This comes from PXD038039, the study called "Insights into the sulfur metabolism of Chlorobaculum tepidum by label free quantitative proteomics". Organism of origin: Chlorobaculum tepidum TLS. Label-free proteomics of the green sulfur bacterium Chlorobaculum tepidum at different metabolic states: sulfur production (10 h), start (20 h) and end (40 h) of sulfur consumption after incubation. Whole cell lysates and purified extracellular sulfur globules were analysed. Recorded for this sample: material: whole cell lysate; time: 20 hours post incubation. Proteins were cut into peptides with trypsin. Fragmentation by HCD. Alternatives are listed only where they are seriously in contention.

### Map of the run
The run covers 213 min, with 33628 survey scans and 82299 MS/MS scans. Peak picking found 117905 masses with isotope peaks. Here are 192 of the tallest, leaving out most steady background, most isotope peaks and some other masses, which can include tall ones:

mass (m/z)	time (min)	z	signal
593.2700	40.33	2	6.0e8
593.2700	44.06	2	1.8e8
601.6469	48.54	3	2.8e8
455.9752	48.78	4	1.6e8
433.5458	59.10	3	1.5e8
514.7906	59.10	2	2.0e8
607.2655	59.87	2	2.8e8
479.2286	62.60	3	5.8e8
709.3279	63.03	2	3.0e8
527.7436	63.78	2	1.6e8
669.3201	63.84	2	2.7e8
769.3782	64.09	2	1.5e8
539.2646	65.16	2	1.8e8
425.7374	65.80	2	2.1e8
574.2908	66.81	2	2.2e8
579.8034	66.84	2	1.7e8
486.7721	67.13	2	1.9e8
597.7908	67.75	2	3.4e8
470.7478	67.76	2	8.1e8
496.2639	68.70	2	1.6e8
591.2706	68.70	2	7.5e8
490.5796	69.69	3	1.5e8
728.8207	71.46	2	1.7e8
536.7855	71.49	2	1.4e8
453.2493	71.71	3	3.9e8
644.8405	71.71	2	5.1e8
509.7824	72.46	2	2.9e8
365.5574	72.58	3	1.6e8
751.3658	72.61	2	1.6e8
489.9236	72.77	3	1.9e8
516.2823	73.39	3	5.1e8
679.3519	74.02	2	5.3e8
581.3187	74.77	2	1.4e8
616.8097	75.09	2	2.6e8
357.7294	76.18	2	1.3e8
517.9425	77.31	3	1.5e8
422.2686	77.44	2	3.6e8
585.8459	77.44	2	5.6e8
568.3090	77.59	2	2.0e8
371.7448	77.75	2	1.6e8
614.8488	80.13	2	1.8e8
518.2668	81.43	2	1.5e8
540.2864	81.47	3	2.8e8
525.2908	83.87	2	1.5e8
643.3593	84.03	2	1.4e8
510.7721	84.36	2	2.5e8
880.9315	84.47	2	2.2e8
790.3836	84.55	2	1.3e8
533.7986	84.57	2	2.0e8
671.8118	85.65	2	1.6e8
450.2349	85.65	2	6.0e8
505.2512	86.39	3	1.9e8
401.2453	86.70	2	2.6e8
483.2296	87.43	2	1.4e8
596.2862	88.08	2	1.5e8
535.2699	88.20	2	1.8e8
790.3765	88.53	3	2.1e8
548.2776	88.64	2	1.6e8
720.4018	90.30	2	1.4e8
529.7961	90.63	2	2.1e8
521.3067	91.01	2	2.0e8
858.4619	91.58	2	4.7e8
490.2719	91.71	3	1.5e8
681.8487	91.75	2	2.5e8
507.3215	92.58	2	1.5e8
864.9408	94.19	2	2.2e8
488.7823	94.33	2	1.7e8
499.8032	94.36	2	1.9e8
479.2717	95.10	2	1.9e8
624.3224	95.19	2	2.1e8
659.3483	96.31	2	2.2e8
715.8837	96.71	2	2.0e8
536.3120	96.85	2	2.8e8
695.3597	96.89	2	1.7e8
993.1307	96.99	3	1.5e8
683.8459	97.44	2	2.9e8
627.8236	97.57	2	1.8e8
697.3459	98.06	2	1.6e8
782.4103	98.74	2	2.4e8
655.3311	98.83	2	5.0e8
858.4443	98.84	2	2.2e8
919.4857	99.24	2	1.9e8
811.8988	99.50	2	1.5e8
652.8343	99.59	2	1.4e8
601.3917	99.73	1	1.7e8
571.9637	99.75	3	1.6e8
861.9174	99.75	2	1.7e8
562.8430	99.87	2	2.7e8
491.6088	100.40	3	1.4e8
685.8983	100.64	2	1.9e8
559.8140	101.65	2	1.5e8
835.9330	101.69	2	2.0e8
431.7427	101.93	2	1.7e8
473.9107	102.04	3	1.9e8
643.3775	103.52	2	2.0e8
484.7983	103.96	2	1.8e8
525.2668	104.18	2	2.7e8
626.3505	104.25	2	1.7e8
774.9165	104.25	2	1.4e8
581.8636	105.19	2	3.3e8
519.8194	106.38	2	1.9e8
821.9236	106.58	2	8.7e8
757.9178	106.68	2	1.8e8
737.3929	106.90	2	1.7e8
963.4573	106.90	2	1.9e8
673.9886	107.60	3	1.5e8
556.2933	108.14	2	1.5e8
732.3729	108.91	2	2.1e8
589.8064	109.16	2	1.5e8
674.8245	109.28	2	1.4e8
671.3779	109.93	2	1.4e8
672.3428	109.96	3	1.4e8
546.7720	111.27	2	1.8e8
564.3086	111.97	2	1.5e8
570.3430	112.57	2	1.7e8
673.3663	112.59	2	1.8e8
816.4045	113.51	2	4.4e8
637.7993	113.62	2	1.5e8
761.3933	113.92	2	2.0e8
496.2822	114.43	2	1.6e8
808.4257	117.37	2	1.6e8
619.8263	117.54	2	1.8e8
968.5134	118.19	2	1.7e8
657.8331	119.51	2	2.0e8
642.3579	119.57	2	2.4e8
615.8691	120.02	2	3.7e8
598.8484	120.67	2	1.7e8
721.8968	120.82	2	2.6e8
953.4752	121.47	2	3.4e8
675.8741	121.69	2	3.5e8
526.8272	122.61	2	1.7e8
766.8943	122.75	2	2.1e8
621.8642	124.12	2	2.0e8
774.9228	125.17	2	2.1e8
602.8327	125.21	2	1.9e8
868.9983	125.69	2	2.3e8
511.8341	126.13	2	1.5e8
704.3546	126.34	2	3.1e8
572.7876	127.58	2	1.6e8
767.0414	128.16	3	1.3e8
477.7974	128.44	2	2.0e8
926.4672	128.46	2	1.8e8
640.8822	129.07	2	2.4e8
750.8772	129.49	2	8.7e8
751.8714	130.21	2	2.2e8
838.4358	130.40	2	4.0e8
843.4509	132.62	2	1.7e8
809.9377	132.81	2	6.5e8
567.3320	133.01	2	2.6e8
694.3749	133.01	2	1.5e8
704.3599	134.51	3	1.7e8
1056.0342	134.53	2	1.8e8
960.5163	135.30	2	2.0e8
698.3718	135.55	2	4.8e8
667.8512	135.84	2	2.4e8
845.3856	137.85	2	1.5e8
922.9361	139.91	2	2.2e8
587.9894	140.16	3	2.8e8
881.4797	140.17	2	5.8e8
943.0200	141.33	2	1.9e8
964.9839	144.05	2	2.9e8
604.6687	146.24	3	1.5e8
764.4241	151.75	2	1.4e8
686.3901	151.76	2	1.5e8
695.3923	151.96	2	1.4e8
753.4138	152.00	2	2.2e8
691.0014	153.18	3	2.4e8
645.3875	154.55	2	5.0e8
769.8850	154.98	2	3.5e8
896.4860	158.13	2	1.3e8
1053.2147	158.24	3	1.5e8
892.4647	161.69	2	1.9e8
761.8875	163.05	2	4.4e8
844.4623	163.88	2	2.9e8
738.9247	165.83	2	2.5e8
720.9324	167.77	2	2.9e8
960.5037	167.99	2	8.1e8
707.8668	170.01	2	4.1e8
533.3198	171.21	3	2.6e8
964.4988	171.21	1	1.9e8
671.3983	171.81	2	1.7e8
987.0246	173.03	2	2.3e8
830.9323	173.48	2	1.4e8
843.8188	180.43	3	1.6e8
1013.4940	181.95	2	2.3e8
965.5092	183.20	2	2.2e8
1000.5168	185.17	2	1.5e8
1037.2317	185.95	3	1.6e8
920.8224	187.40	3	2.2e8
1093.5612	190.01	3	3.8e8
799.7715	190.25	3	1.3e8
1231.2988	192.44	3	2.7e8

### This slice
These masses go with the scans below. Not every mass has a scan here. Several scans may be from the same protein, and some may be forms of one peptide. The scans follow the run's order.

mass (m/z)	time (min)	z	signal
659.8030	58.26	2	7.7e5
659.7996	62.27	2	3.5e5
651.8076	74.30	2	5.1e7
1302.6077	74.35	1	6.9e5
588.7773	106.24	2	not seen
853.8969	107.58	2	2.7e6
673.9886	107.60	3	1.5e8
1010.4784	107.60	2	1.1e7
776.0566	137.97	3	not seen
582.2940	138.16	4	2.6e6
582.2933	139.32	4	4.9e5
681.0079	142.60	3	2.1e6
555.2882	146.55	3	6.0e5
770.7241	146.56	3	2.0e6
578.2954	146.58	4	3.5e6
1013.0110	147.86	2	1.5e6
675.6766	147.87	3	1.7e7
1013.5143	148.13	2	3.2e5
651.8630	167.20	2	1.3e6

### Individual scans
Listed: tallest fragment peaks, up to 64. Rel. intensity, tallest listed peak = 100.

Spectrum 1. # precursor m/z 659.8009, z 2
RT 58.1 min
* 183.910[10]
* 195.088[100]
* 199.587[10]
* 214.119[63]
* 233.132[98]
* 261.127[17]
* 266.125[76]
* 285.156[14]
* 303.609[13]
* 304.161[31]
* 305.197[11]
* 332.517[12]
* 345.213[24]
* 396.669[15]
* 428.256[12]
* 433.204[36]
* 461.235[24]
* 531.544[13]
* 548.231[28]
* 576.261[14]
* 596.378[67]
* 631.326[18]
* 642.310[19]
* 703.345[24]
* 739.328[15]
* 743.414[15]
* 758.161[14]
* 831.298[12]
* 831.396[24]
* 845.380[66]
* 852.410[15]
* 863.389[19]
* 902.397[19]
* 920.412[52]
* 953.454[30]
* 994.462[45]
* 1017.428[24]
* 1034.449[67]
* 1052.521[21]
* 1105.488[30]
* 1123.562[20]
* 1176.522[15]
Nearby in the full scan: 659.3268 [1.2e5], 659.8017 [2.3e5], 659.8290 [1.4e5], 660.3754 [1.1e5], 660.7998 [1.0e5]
Call: AAAANGW[Oxidation]IDEER (35%)
Protein: Delta-aminolevulinic acid dehydratase (hemB, Q8KCJ0), if the peptide is right
Fragment ions:
304.16 → y2 +ER
433.20 → y3 +E
548.23 → y4 +D
863.39 → y6 +W[Oxidation]I
920.41 → y7 +G
1034.45 → y8 +N
1105.49 → y9 +A
1176.52 → y10 +A
214.12 → b3 +AAA
285.16 → b4 +A
845.38 → y6-H2O
902.40 → y7-H2O
1017.43 → y8-NH3

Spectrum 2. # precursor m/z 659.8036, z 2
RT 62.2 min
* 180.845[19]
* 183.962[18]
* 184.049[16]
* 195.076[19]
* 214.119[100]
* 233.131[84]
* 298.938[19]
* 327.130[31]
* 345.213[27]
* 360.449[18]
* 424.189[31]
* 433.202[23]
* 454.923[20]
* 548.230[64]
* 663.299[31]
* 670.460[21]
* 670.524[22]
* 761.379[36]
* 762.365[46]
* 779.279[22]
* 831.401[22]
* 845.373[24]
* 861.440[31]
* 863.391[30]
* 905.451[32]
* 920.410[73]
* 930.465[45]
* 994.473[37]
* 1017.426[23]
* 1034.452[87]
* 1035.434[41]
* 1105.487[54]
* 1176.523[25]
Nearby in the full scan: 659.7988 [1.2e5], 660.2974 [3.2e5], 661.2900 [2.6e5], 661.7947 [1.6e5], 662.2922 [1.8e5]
Call: AAAANGW[Oxidation]IDEER (75%)
Protein: Delta-aminolevulinic acid dehydratase (hemB, Q8KCJ0), if the peptide is right
Fragment ions:
433.20 → y3 +EER
548.23 → y4 +D
863.39 → y6 +W[Oxidation]I
920.41 → y7 +G
1034.45 → y8 +N
1105.49 → y9 +A
1176.52 → y10 +A
214.12 → b3 +AAA
845.37 → y6-H2O
1017.43 → y8-NH3

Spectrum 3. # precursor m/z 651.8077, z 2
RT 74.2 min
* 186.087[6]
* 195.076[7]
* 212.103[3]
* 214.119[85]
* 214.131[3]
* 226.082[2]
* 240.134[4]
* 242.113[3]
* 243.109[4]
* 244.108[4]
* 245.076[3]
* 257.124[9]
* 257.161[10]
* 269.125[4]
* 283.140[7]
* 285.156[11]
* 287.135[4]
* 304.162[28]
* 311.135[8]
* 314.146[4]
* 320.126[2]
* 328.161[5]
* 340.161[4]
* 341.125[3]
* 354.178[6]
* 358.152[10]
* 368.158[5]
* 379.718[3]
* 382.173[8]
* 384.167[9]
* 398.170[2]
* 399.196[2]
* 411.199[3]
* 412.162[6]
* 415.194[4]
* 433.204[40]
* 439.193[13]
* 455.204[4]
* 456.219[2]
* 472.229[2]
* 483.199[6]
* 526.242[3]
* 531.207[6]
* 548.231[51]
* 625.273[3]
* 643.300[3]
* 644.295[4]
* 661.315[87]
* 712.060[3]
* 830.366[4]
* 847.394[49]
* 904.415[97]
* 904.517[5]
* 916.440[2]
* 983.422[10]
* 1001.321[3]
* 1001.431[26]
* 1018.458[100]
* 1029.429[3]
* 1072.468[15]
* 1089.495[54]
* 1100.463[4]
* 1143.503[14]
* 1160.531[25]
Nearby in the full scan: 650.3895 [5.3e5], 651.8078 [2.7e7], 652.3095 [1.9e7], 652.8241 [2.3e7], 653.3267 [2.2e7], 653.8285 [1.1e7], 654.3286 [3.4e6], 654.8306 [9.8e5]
Call: AAAANGWIDEER (99%)
Protein: Delta-aminolevulinic acid dehydratase (hemB, Q8KCJ0)
Fragment ions:
304.16 → y2 +ER
433.20 → y3 +E
548.23 → y4 +D
661.32 → y5 +I
847.39 → y6 +W
904.42 → y7 +G
1018.46 → y8 +N
1089.50 → y9 +A
1160.53 → y10 +A
214.12 → b3 +AAA
285.16 → b4 +A
399.20 → b5 +N
456.22 → b6 +G
287.14 → y2-NH3
415.19 → y3-H2O
531.21 → y4-NH3
830.37 → y6-NH3
1001.43 → y8-NH3
1072.47 → y9-NH3
1143.50 → y10-NH3
382.17 → b5-NH3
439.19 → b6-NH3
625.27 → b7-NH3
257.16 → a4
643.30 → parent-NH3²⁺
186.09 → internal AN
243.11 → internal ANG
244.11 → internal GW
245.08 → internal DE
257.12 → internal AAN
314.15 → internal AANG
328.16 → internal AAAN
358.15 → internal NGW

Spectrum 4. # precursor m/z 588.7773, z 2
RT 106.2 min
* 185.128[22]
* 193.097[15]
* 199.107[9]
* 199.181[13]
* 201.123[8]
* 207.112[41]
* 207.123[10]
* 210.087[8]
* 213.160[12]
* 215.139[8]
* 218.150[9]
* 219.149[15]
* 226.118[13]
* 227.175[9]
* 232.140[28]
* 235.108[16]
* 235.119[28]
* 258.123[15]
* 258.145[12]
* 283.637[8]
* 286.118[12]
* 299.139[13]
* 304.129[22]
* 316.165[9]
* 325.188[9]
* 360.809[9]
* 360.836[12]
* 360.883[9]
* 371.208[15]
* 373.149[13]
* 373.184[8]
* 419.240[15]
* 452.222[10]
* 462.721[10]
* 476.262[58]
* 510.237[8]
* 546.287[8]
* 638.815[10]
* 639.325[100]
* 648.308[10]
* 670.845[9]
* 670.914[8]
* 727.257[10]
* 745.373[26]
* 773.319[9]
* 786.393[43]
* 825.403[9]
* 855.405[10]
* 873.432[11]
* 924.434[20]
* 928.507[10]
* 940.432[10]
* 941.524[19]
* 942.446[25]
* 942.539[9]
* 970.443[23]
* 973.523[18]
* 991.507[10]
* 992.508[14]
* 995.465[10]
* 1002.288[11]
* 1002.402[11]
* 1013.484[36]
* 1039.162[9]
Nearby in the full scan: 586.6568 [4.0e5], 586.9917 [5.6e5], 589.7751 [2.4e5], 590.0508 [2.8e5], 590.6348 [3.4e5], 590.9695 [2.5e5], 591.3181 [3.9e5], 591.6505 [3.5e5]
Call: YAS[Dehydrated]SFYGPFR (80%); or YASS[Dehydrated]FYGPFR (10%)
Localization is not certain.
Protein: Delta-aminolevulinic acid dehydratase (hemB, Q8KCJ0)
Fragment ions for the first candidate:
419.24 → y3 +PFR
476.26 → y4 +G
639.33 → y5 +Y
786.39 → y6 +F
873.43 → y7 +S
942.45 → y8 +S[Dehydrated]
1013.48 → y9 +A
235.11 → b2 +YA
304.13 → b3 +S[Dehydrated]
924.43 → y8-H2O
462.72 → y8-H2O²⁺
995.47 → y9-H2O
286.12 → b3-H2O
373.15 → b4-H2O
207.11 → a2

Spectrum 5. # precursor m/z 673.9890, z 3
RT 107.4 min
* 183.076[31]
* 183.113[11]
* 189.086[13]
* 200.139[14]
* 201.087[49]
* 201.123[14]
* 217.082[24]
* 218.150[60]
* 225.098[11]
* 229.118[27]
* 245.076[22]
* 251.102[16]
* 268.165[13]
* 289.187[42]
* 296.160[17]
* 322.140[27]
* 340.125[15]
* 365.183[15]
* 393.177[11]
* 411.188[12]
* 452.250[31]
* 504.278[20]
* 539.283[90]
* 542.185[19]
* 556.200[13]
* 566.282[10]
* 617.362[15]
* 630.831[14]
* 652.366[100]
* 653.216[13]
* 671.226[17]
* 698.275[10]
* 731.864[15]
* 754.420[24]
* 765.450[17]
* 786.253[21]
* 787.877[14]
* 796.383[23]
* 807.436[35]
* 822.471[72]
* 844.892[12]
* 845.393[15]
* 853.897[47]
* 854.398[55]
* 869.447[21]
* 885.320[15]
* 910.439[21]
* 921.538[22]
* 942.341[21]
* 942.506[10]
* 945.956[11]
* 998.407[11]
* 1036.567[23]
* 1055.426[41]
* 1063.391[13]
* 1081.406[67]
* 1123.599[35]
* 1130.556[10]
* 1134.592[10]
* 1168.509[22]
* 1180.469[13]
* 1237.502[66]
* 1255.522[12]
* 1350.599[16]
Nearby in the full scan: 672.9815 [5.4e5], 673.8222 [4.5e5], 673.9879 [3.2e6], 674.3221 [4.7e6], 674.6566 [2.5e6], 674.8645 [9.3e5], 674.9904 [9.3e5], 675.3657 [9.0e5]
Call: EALDESDHSDVGILSYAAK (99%)
Protein: Delta-aminolevulinic acid dehydratase (hemB, Q8KCJ0)
Fragment ions:
218.15 → y2 +AK
289.19 → y3 +A
452.25 → y4 +Y
539.28 → y5 +S
652.37 → y6 +L
765.45 → y7 +I
822.47 → y8 +G
921.54 → y9 +V
1036.57 → y10 +D
1123.60 → y11 +S
630.83 → y12²⁺ +H
731.86 → y14²⁺ +SD
796.38 → y15²⁺ +E
853.90 → y16²⁺ +D
910.44 → y17²⁺ +L
945.96 → y18²⁺ +A
201.09 → b2 +EA
200.14 → y2-H2O
201.12 → y2-NH3
787.88 → y15-NH3²⁺
844.89 → y16-H2O²⁺
183.08 → b2-H2O
296.16 → b3-H2O
411.19 → b4-H2O
1081.41 → b10-H2O
1180.47 → b11-H2O
1237.50 → b12-H2O
189.09 → internal ES-CO
217.08 → internal ES
225.10 → internal HS
229.12 → internal LD
245.08 → internal DE
251.10 → internal SY
322.14 → internal SYA
340.13 → internal SDH
393.18 → internal SYAA
845.39 → y16-H2O²⁺ isotope
854.40 → y16²⁺ isotope

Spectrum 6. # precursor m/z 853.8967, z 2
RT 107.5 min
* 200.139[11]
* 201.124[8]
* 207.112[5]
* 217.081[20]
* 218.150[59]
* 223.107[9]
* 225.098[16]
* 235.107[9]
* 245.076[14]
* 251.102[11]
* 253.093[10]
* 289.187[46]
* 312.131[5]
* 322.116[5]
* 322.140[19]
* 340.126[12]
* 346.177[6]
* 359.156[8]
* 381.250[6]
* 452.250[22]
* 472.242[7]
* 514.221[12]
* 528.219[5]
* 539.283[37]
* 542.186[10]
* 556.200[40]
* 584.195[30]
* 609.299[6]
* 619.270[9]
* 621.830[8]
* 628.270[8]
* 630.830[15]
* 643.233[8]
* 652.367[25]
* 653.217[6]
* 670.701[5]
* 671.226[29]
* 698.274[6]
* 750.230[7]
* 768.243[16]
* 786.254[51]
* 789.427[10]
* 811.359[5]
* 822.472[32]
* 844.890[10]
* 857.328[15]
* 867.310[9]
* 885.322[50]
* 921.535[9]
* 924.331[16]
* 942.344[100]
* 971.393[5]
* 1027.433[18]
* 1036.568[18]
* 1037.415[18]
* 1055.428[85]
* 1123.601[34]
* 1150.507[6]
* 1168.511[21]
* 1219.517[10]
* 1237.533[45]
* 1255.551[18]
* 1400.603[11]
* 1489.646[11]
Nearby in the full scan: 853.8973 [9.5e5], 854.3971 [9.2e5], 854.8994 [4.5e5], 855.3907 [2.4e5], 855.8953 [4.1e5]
Against scan 5, this peptide measures about 313.17 Da lighter. The two peak together, so the shorter may have broken off the longer in the ion source. Recurring here: scan 5's y4, y5, y6, y8, y9, y10, y11 and y12²⁺.
Call: DESDHSDVGILSYAAK (99%)
Protein: Delta-aminolevulinic acid dehydratase (hemB, Q8KCJ0)
Fragment ions:
218.15 → y2 +AK
289.19 → y3 +A
452.25 → y4 +Y
539.28 → y5 +S
652.37 → y6 +L
822.47 → y8 +GI
921.54 → y9 +V
1036.57 → y10 +D
1123.60 → y11 +S
630.83 → y12²⁺ +H
245.08 → b2 +DE
584.20 → b5 +SDH
671.23 → b6 +S
786.25 → b7 +D
885.32 → b8 +V
942.34 → b9 +G
1055.43 → b10 +I
528.22 → b10²⁺
1168.51 → b11 +L
1255.55 → b12 +S
628.27 → b12²⁺
1489.65 → b14 +YA
200.14 → y2-H2O
201.12 → y2-NH3
621.83 → y12-H2O²⁺
653.22 → b6-H2O
768.24 → b7-H2O
867.31 → b8-H2O
924.33 → b9-H2O
1037.42 → b10-H2O
1150.51 → b11-H2O
1237.53 → b12-H2O
619.27 → b12-H2O²⁺
1400.60 → b13-H2O
217.08 → a2
556.20 → a5
643.23 → a6
857.33 → a8
1027.43 → a10
844.89 → parent-H2O²⁺
207.11 → internal YA-CO
223.11 → internal SY-CO
225.10 → internal HS
235.11 → internal YA
251.10 → internal SY
253.09 → internal DH
322.12 → internal SDH-H2O
322.14 → internal SYA
340.13 → internal SDH
359.16 → internal SDVG

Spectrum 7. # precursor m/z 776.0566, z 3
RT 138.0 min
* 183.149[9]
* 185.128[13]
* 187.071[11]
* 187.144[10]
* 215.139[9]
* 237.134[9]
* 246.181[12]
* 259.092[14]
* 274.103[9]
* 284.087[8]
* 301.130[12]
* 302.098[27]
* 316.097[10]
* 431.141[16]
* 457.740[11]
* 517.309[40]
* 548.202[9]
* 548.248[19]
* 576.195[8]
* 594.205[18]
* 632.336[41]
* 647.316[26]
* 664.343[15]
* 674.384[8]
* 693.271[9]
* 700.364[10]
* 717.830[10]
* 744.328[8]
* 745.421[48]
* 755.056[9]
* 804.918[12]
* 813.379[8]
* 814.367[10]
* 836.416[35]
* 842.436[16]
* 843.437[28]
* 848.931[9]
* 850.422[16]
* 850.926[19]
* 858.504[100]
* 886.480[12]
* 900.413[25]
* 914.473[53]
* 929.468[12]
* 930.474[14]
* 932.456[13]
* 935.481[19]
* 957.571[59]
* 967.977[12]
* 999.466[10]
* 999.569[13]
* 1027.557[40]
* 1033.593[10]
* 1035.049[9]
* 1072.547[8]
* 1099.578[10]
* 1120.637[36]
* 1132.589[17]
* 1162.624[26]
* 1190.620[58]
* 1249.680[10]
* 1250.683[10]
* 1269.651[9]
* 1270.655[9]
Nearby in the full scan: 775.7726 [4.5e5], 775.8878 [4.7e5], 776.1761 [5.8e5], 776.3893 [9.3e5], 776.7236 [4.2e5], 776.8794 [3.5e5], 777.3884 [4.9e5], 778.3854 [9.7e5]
Call: ERFDVPVAIYHVSGEYAM[Oxidation]VK (98%)
Protein: Delta-aminolevulinic acid dehydratase (hemB, Q8KCJ0)
Fragment ions:
246.18 → y2 +VK
813.38 → y7
900.41 → y8 +S
548.25 → b4
647.32 → b5 +V
843.44 → b7 +PV
914.47 → b8 +A
457.74 → b8²⁺
1027.56 → b9 +I
1190.62 → b10 +Y
664.34 → b11²⁺ +H
850.42 → b15²⁺
836.42 → y8-CH4SO
935.48 → y9-CH4SO
1072.55 → y10-CH4SO
886.48 → a8
999.57 → a9
1162.62 → a10
274.10 → internal SGE
850.93 → b15²⁺ isotope

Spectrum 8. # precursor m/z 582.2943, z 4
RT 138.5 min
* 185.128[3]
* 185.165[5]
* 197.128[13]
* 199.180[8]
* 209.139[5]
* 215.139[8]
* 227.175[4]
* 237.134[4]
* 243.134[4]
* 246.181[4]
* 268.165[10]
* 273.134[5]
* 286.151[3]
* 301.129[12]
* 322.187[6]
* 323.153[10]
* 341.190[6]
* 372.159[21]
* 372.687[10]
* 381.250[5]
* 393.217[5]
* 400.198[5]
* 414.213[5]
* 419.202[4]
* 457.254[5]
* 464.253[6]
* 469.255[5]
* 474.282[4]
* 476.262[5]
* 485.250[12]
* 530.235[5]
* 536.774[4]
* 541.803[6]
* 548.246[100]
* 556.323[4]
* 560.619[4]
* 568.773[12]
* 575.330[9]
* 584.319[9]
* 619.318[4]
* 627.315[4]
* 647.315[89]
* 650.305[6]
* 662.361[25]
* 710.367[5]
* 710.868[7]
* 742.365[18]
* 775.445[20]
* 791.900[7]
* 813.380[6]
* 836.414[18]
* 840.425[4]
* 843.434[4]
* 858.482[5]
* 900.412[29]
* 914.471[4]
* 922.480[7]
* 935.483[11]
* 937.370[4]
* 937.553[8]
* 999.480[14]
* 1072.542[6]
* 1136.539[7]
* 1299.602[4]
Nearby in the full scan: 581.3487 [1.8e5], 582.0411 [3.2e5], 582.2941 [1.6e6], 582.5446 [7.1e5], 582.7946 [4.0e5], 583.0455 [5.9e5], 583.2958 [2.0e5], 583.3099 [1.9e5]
Same neutral mass as scan 7, in a different charge state. The peaks in common include that scan's b4, b5, b7, b8, y2, y7 and y8.
Call: ERFDVPVAIYHVSGEYAM[Oxidation]VK (99%)
Protein: Delta-aminolevulinic acid dehydratase (hemB, Q8KCJ0)
Fragment ions:
246.18 → y2 +VK
393.22 → y3 +M[Oxidation]
464.25 → y4 +A
627.32 → y5 +Y
813.38 → y7 +GE
900.41 → y8 +S
999.48 → y9 +V
1136.54 → y10 +H
568.77 → y10²⁺
1299.60 → y11 +Y
650.31 → y11²⁺
742.37 → y13²⁺ +AI
791.90 → y14²⁺ +V
840.43 → y15²⁺ +P
560.62 → y15³⁺
286.15 → b2 +ER
548.25 → b4 +FD
647.32 → b5 +V
372.69 → b6²⁺ +P
843.43 → b7 +V
914.47 → b8 +A
836.41 → y8-CH4SO
935.48 → y9-CH4SO
1072.54 → y10-CH4SO
536.77 → y10-CH4SO²⁺
710.37 → y13-CH4SO²⁺
530.24 → b4-H2O
619.32 → a5
185.13 → internal AI
197.13 → internal VP
209.14 → internal HV-CO
237.13 → internal HV
268.17 → internal PVA
273.13 → internal YH-CO
301.13 → internal YH
381.25 → internal PVAI
400.20 → internal YHV
414.21 → internal IYH
419.20 → internal RFD
485.25 → internal AIYH
710.87 → y13-CH4SO²⁺ isotope

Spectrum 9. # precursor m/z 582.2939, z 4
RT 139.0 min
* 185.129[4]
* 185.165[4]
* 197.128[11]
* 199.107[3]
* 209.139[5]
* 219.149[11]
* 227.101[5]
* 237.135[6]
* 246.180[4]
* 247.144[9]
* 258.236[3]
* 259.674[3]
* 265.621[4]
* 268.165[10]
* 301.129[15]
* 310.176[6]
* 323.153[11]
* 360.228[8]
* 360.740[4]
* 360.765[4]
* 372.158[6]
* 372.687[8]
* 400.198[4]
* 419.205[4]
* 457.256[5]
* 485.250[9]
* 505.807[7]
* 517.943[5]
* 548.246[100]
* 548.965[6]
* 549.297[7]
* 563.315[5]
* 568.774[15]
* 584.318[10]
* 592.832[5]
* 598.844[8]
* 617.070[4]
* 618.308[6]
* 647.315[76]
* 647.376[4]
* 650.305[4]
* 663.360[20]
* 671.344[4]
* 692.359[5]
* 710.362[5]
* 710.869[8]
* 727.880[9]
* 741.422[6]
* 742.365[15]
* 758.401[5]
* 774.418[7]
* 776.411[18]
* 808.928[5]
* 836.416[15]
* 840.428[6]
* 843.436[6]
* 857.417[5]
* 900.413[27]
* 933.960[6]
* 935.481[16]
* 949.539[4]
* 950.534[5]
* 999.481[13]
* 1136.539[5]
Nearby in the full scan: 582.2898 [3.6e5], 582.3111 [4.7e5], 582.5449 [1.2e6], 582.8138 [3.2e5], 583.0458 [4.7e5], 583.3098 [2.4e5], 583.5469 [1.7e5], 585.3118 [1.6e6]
The same neutral mass as scan 7, in a different charge state. The peaks in common include scan 7's b4, b5, b7, y2 and y8.
Call: ERFDVPVAIYHVSGEYAM[Oxidation]VK (90%)
Protein: Delta-aminolevulinic acid dehydratase (hemB, Q8KCJ0)
Fragment ions:
246.18 → y2 +VK
900.41 → y8
999.48 → y9 +V
1136.54 → y10 +H
568.77 → y10²⁺
650.31 → y11²⁺ +Y
742.37 → y13²⁺ +AI
840.43 → y15²⁺ +PV
548.25 → b4
647.32 → b5 +V
372.69 → b6²⁺ +P
843.44 → b7 +V
563.32 → y5-CH4SO
692.36 → y6-CH4SO
836.42 → y8-CH4SO
935.48 → y9-CH4SO
618.31 → y11-CH4SO²⁺
710.36 → y13-CH4SO²⁺
265.62 → b4-H2O²⁺
185.13 → internal AI
197.13 → internal VP
209.14 → internal HV-CO
237.14 → internal HV
268.17 → internal PVA
301.13 → internal YH
400.20 → internal YHV
419.21 → internal RFD
485.25 → internal AIYH
710.87 → y13-CH4SO²⁺ isotope

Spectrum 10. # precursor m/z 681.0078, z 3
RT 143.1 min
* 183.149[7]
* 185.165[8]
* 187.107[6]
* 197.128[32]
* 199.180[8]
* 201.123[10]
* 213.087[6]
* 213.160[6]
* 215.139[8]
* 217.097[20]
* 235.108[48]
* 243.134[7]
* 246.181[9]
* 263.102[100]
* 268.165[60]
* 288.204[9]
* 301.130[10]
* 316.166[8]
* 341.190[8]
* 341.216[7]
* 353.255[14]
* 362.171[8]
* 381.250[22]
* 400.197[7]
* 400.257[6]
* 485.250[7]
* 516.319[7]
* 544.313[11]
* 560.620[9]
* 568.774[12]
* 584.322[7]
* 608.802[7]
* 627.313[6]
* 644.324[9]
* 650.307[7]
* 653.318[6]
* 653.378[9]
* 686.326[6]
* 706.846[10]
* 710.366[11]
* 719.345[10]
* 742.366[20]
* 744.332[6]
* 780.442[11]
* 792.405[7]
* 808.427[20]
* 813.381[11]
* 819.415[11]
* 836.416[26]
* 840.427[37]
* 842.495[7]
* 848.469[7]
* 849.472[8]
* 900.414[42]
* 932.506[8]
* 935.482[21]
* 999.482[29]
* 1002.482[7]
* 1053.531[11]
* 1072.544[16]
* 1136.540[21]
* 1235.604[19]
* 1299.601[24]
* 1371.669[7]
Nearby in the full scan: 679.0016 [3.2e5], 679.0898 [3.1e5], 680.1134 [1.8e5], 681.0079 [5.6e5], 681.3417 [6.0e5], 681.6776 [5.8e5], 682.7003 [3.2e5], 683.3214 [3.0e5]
Against scan 9, this peptide measures about 285.14 Da lighter. Shared peaks include that scan's y2, y8, y9, y10, y10²⁺, y11²⁺, y13²⁺ and y15²⁺. Shifted by that mass: that scan's b4 to 263.10 (b2 here), b5 to 362.17 (b3 here).
Call: FDVPVAIYHVSGEYAM[Oxidation]VK (99%)
Protein: Delta-aminolevulinic acid dehydratase (hemB, Q8KCJ0)
Fragment ions:
246.18 → y2 +VK
627.31 → y5 +YAM[Oxidation]
813.38 → y7 +GE
900.41 → y8 +S
999.48 → y9 +V
1136.54 → y10 +H
568.77 → y10²⁺
1299.60 → y11 +Y
650.31 → y11²⁺
706.85 → y12²⁺ +I
742.37 → y13²⁺ +A
840.43 → y15²⁺ +PV
560.62 → y15³⁺
263.10 → b2 +FD
362.17 → b3 +V
400.26 → y4-CH4SO
836.42 → y8-CH4SO
935.48 → y9-CH4SO
1072.54 → y10-CH4SO
1235.60 → y11-CH4SO
710.37 → y13-CH4SO²⁺
808.43 → y15-CH4SO²⁺
235.11 → a2
187.11 → internal VS
197.13 → internal VP
268.17 → internal PVA
301.13 → internal YH
381.25 → internal PVAI
400.20 → internal YHV
485.25 → internal AIYH
544.31 → internal PVAIY

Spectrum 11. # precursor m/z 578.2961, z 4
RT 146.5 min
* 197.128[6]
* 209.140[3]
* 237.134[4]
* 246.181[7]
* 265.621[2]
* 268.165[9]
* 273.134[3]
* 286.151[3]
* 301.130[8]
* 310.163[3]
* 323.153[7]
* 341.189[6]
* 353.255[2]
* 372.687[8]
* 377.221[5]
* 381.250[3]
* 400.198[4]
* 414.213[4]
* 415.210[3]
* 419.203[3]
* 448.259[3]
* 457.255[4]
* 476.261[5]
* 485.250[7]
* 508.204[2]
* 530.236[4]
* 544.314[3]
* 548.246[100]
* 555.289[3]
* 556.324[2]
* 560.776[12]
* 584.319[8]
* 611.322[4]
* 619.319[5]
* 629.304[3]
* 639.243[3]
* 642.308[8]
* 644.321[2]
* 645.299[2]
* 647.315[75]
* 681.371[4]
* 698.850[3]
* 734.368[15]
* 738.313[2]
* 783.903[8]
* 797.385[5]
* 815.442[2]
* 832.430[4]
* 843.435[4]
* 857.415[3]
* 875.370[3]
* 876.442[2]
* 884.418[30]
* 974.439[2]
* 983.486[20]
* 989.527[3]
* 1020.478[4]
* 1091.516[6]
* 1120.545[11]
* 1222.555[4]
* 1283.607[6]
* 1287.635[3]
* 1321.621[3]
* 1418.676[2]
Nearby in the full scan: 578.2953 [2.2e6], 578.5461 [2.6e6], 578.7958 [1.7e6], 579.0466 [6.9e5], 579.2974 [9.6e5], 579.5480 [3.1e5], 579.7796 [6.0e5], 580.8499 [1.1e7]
Relative to scan 9, the neutral mass is about 15.99 Da lighter. The peaks in common include scan 9's b4, b5, b6²⁺, b7 and y2. Moved by the same mass, divided by the ion's charge: scan 9's y8 to 884.42, y9 to 983.49, y10 to 1120.55, y10²⁺ to 560.78, y11²⁺ to 642.31.
Call: ERFDVPVAIYHVSGEYAMVK (99%)
Protein: Delta-aminolevulinic acid dehydratase (hemB, Q8KCJ0)
Fragment ions:
246.18 → y2 +VK
377.22 → y3 +M
448.26 → y4 +A
611.32 → y5 +Y
797.39 → y7 +GE
884.42 → y8 +S
983.49 → y9 +V
1120.55 → y10 +H
560.78 → y10²⁺
1283.61 → y11 +Y
642.31 → y11²⁺
698.85 → y12²⁺ +I
734.37 → y13²⁺ +A
783.90 → y14²⁺ +V
832.43 → y15²⁺ +P
555.29 → y15³⁺
286.15 → b2 +ER
548.25 → b4 +FD
647.32 → b5 +V
372.69 → b6²⁺ +P
843.44 → b7 +V
415.21 → b3-H2O
530.24 → b4-H2O
265.62 → b4-H2O²⁺
629.30 → b5-H2O
619.32 → a5
815.44 → a7
197.13 → internal VP
209.14 → internal HV-CO
237.13 → internal HV
268.17 → internal PVA
273.13 → internal YH-CO
301.13 → internal YH
381.25 → internal PVAI
400.20 → internal YHV
414.21 → internal IYH
419.20 → internal RFD
485.25 → internal AIYH
544.31 → internal PVAIY
681.37 → internal PVAIYH

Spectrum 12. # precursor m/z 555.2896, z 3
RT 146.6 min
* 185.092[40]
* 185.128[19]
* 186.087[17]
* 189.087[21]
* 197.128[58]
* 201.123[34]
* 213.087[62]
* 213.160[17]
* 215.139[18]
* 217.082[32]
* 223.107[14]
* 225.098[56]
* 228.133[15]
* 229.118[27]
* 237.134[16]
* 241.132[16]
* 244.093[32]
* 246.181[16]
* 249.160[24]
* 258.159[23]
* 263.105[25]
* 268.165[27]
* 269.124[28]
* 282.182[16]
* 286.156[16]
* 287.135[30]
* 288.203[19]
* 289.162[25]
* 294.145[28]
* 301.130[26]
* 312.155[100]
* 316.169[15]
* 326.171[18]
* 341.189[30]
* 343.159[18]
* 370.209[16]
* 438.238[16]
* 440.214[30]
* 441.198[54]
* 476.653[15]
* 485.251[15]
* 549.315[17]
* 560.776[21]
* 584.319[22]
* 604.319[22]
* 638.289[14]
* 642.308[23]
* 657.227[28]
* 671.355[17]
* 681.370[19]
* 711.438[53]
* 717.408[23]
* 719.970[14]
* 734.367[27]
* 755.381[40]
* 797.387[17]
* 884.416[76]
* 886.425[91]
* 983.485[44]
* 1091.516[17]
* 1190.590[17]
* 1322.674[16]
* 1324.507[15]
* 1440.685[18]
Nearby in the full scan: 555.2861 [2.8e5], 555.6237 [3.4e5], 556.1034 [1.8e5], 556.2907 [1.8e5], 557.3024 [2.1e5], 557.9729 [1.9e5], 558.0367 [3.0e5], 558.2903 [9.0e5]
Relative to scan 11, the neutral mass is about 646.31 Da lighter. The peaks in common include scan 11's y2, y7, y8, y9, y10²⁺, y11²⁺ and y13²⁺. Moved by the same mass: scan 11's b7 to 197.13 (b2 here).
Call: PVAIYHVSGEYAMVK (99%)
Protein: Delta-aminolevulinic acid dehydratase (hemB, Q8KCJ0)
Fragment ions:
246.18 → y2 +VK
797.39 → y7
884.42 → y8 +S
983.49 → y9 +V
560.78 → y10²⁺ +H
642.31 → y11²⁺ +Y
734.37 → y13²⁺ +AI
197.13 → b2 +PV
268.17 → b3 +A
681.37 → b6 +IYH
341.19 → b6²⁺
485.25 → internal AIYH

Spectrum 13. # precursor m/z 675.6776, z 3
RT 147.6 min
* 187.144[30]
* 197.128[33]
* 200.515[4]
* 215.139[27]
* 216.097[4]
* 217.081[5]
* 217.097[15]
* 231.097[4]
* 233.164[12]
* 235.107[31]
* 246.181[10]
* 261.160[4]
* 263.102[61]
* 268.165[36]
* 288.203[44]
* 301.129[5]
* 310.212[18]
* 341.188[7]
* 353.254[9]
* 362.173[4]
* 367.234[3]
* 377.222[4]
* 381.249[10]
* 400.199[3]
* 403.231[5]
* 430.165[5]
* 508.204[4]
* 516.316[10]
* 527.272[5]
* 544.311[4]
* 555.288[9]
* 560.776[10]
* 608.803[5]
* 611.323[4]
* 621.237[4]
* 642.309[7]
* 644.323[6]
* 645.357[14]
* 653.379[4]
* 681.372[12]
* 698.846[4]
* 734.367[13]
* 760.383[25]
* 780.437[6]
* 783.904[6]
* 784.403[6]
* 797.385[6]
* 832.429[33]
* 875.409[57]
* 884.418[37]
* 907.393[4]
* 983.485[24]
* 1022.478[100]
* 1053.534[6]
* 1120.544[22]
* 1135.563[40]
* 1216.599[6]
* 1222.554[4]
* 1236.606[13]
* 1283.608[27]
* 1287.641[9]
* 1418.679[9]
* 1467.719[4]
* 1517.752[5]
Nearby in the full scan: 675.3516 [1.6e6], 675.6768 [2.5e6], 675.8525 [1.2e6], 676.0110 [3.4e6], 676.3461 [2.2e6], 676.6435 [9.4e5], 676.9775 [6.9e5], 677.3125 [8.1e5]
Against scan 10, the neutral mass is about 15.99 Da lighter. Recurring here: scan 10's b2, b3 and y2. Moved by the same mass: that scan's y5 to 611.32, y7 to 797.39, y8 to 884.42, y9 to 983.49, y10 to 1120.54.
Call: FDVPVAIYHVSGEYAMVK (99%)
Protein: Delta-aminolevulinic acid dehydratase (hemB, Q8KCJ0)
Fragment ions:
246.18 → y2 +VK
377.22 → y3 +M
611.32 → y5 +YA
797.39 → y7 +GE
884.42 → y8 +S
983.49 → y9 +V
1120.54 → y10 +H
560.78 → y10²⁺
1283.61 → y11 +Y
642.31 → y11²⁺
698.85 → y12²⁺ +I
1467.72 → y13 +A
734.37 → y13²⁺
783.90 → y14²⁺ +V
832.43 → y15²⁺ +P
555.29 → y15³⁺
263.10 → b2 +FD
362.17 → b3 +V
235.11 → a2
268.17 → internal PVA
367.23 → internal VPVA
381.25 → internal PVAI
400.20 → internal YHV
544.31 → internal PVAIY
681.37 → internal PVAIYH
784.40 → y14²⁺ isotope
Likely co-fragmented peptide: LTIFDDELDLR (2+, m/z 675.35): b2 215.14, y2 288.20, y3 403.23, y4 516.32, y5 645.36, y6 760.38, y7 875.41, y8 1022.48, y9 1135.56, y10 1236.61

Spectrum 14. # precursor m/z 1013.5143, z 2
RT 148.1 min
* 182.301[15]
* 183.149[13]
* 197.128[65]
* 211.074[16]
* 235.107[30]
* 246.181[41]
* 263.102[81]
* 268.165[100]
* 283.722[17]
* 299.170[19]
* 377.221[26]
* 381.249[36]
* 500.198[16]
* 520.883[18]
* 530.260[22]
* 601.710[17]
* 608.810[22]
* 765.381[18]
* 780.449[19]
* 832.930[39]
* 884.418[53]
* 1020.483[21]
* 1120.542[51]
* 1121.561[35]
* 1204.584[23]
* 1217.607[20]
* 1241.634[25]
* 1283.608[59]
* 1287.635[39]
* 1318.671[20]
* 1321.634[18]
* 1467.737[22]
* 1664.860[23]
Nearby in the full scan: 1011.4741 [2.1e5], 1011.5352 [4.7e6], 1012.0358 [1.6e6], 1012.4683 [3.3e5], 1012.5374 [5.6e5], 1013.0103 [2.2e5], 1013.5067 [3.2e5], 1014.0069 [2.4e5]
Call: FDVPVAIYHVSGEYAMVK isolated at M+1 (90%)
Protein: Delta-aminolevulinic acid dehydratase (hemB, Q8KCJ0)
Fragment ions:
246.18 → y2 +VK
377.22 → y3 +M
884.42 → y8
1120.54 → y10 +HV
1283.61 → y11 +Y
1467.74 → y13 +AI
263.10 → b2 +FD
235.11 → a2
268.17 → internal PVA
381.25 → internal PVAI

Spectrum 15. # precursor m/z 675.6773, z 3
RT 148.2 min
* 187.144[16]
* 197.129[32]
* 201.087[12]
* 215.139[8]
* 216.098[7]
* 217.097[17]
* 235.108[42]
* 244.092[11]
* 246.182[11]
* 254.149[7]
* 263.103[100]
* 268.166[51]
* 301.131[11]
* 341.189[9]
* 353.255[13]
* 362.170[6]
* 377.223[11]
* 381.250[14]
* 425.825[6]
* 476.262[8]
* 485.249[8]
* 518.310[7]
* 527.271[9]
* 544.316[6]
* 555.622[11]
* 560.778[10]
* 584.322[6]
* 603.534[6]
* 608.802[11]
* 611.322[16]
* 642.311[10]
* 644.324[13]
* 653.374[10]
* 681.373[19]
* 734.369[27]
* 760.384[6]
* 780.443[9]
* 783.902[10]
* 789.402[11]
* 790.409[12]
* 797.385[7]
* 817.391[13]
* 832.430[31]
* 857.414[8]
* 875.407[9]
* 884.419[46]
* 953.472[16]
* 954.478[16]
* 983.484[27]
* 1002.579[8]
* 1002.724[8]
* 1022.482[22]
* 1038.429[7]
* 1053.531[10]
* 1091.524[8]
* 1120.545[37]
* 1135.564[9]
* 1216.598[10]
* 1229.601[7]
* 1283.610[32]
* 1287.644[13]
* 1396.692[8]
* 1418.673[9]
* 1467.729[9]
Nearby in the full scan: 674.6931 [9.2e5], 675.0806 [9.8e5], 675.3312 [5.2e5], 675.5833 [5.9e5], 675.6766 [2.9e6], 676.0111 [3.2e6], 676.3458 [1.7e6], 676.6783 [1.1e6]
Same precursor as scan 13. Recurring here: that scan's y10, y10²⁺, y11, y11²⁺, y13, y13²⁺, y14²⁺ and y15²⁺.
Call: FDVPVAIYHVSGEYAMVK (99%)
Protein: Delta-aminolevulinic acid dehydratase (hemB, Q8KCJ0)
Fragment ions:
246.18 → y2 +VK
377.22 → y3 +M
611.32 → y5 +YA
797.39 → y7 +GE
884.42 → y8 +S
983.48 → y9 +V
1120.55 → y10 +H
560.78 → y10²⁺
1283.61 → y11 +Y
642.31 → y11²⁺
1396.69 → y12 +I
1467.73 → y13 +A
734.37 → y13²⁺
783.90 → y14²⁺ +V
832.43 → y15²⁺ +P
263.10 → b2 +FD
362.17 → b3 +V
235.11 → a2
197.13 → internal VP
268.17 → internal PVA
301.13 → internal YH
381.25 → internal PVAI
485.25 → internal AIYH
544.32 → internal PVAIY
681.37 → internal PVAIYH

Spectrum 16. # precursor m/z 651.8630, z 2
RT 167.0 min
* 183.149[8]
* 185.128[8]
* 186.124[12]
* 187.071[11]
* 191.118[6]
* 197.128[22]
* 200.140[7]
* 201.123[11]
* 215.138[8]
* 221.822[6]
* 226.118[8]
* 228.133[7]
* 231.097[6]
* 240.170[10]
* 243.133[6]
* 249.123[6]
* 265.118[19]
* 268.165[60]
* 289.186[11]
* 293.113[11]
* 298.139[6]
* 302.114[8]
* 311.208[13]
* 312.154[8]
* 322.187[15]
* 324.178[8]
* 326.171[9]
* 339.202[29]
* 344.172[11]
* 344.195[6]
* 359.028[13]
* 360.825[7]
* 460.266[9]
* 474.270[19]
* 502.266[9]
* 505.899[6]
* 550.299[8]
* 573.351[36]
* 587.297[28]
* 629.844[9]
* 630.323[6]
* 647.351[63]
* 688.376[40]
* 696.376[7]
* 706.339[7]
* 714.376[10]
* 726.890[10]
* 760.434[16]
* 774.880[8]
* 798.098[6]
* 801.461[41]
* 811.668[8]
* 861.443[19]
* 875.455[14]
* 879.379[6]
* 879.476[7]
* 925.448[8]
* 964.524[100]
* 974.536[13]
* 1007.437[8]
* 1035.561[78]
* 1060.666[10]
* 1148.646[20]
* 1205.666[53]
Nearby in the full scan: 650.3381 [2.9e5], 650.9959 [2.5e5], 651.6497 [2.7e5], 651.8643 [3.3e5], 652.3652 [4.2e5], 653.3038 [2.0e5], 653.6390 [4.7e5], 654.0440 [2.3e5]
Call: PGLAYLDIVWR (99%)
Protein: Delta-aminolevulinic acid dehydratase (hemB, Q8KCJ0)
Fragment ions:
460.27 → y3 +VWR
573.35 → y4 +I
688.38 → y5 +D
801.46 → y6 +L
964.52 → y7 +Y
1035.56 → y8 +A
1148.65 → y9 +L
1205.67 → y10 +G
268.17 → b3 +PGL
339.20 → b4 +A
502.27 → b5 +Y
344.17 → y2-NH3
240.17 → a3
311.21 → a4
474.27 → a5
185.13 → internal LA

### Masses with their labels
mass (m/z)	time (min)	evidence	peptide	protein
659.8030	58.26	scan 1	AAAANGW[Oxidation]IDEER (only a guess)	hemB, if the peptide is right
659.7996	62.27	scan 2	AAAANGW[Oxidation]IDEER (uncertain)	hemB, if the peptide is right
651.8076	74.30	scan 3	AAAANGWIDEER	hemB
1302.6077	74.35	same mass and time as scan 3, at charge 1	AAAANGWIDEER	hemB
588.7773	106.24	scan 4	YAS[Dehydrated]SFYGPFR (site uncertain)	hemB
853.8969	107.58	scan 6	DESDHSDVGILSYAAK	hemB
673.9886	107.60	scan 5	EALDESDHSDVGILSYAAK	hemB
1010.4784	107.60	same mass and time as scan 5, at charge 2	EALDESDHSDVGILSYAAK	hemB
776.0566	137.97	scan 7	ERFDVPVAIYHVSGEYAM[Oxidation]VK	hemB
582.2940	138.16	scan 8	ERFDVPVAIYHVSGEYAM[Oxidation]VK	hemB
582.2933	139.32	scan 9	ERFDVPVAIYHVSGEYAM[Oxidation]VK	hemB
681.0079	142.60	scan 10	FDVPVAIYHVSGEYAM[Oxidation]VK	hemB
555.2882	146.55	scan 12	PVAIYHVSGEYAMVK	hemB
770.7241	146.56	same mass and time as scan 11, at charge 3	ERFDVPVAIYHVSGEYAMVK	hemB
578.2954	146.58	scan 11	ERFDVPVAIYHVSGEYAMVK	hemB
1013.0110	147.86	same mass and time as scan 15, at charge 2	FDVPVAIYHVSGEYAMVK	hemB
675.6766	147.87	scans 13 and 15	FDVPVAIYHVSGEYAMVK	hemB
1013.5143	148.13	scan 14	FDVPVAIYHVSGEYAMVK isolated at M+1	hemB
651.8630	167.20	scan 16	PGLAYLDIVWR	hemB

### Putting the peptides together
- Scans 3, 4, 5, 6, 7, 8, 9, 10, 11, 12, 13, 14, 15 and 16: 8 peptides of Delta-aminolevulinic acid dehydratase (hemB, Q8KCJ0). These scans cover residues 182-210, 254-264 and 267-298 of its 328 residues. Scans 1 and 2 may belong here too.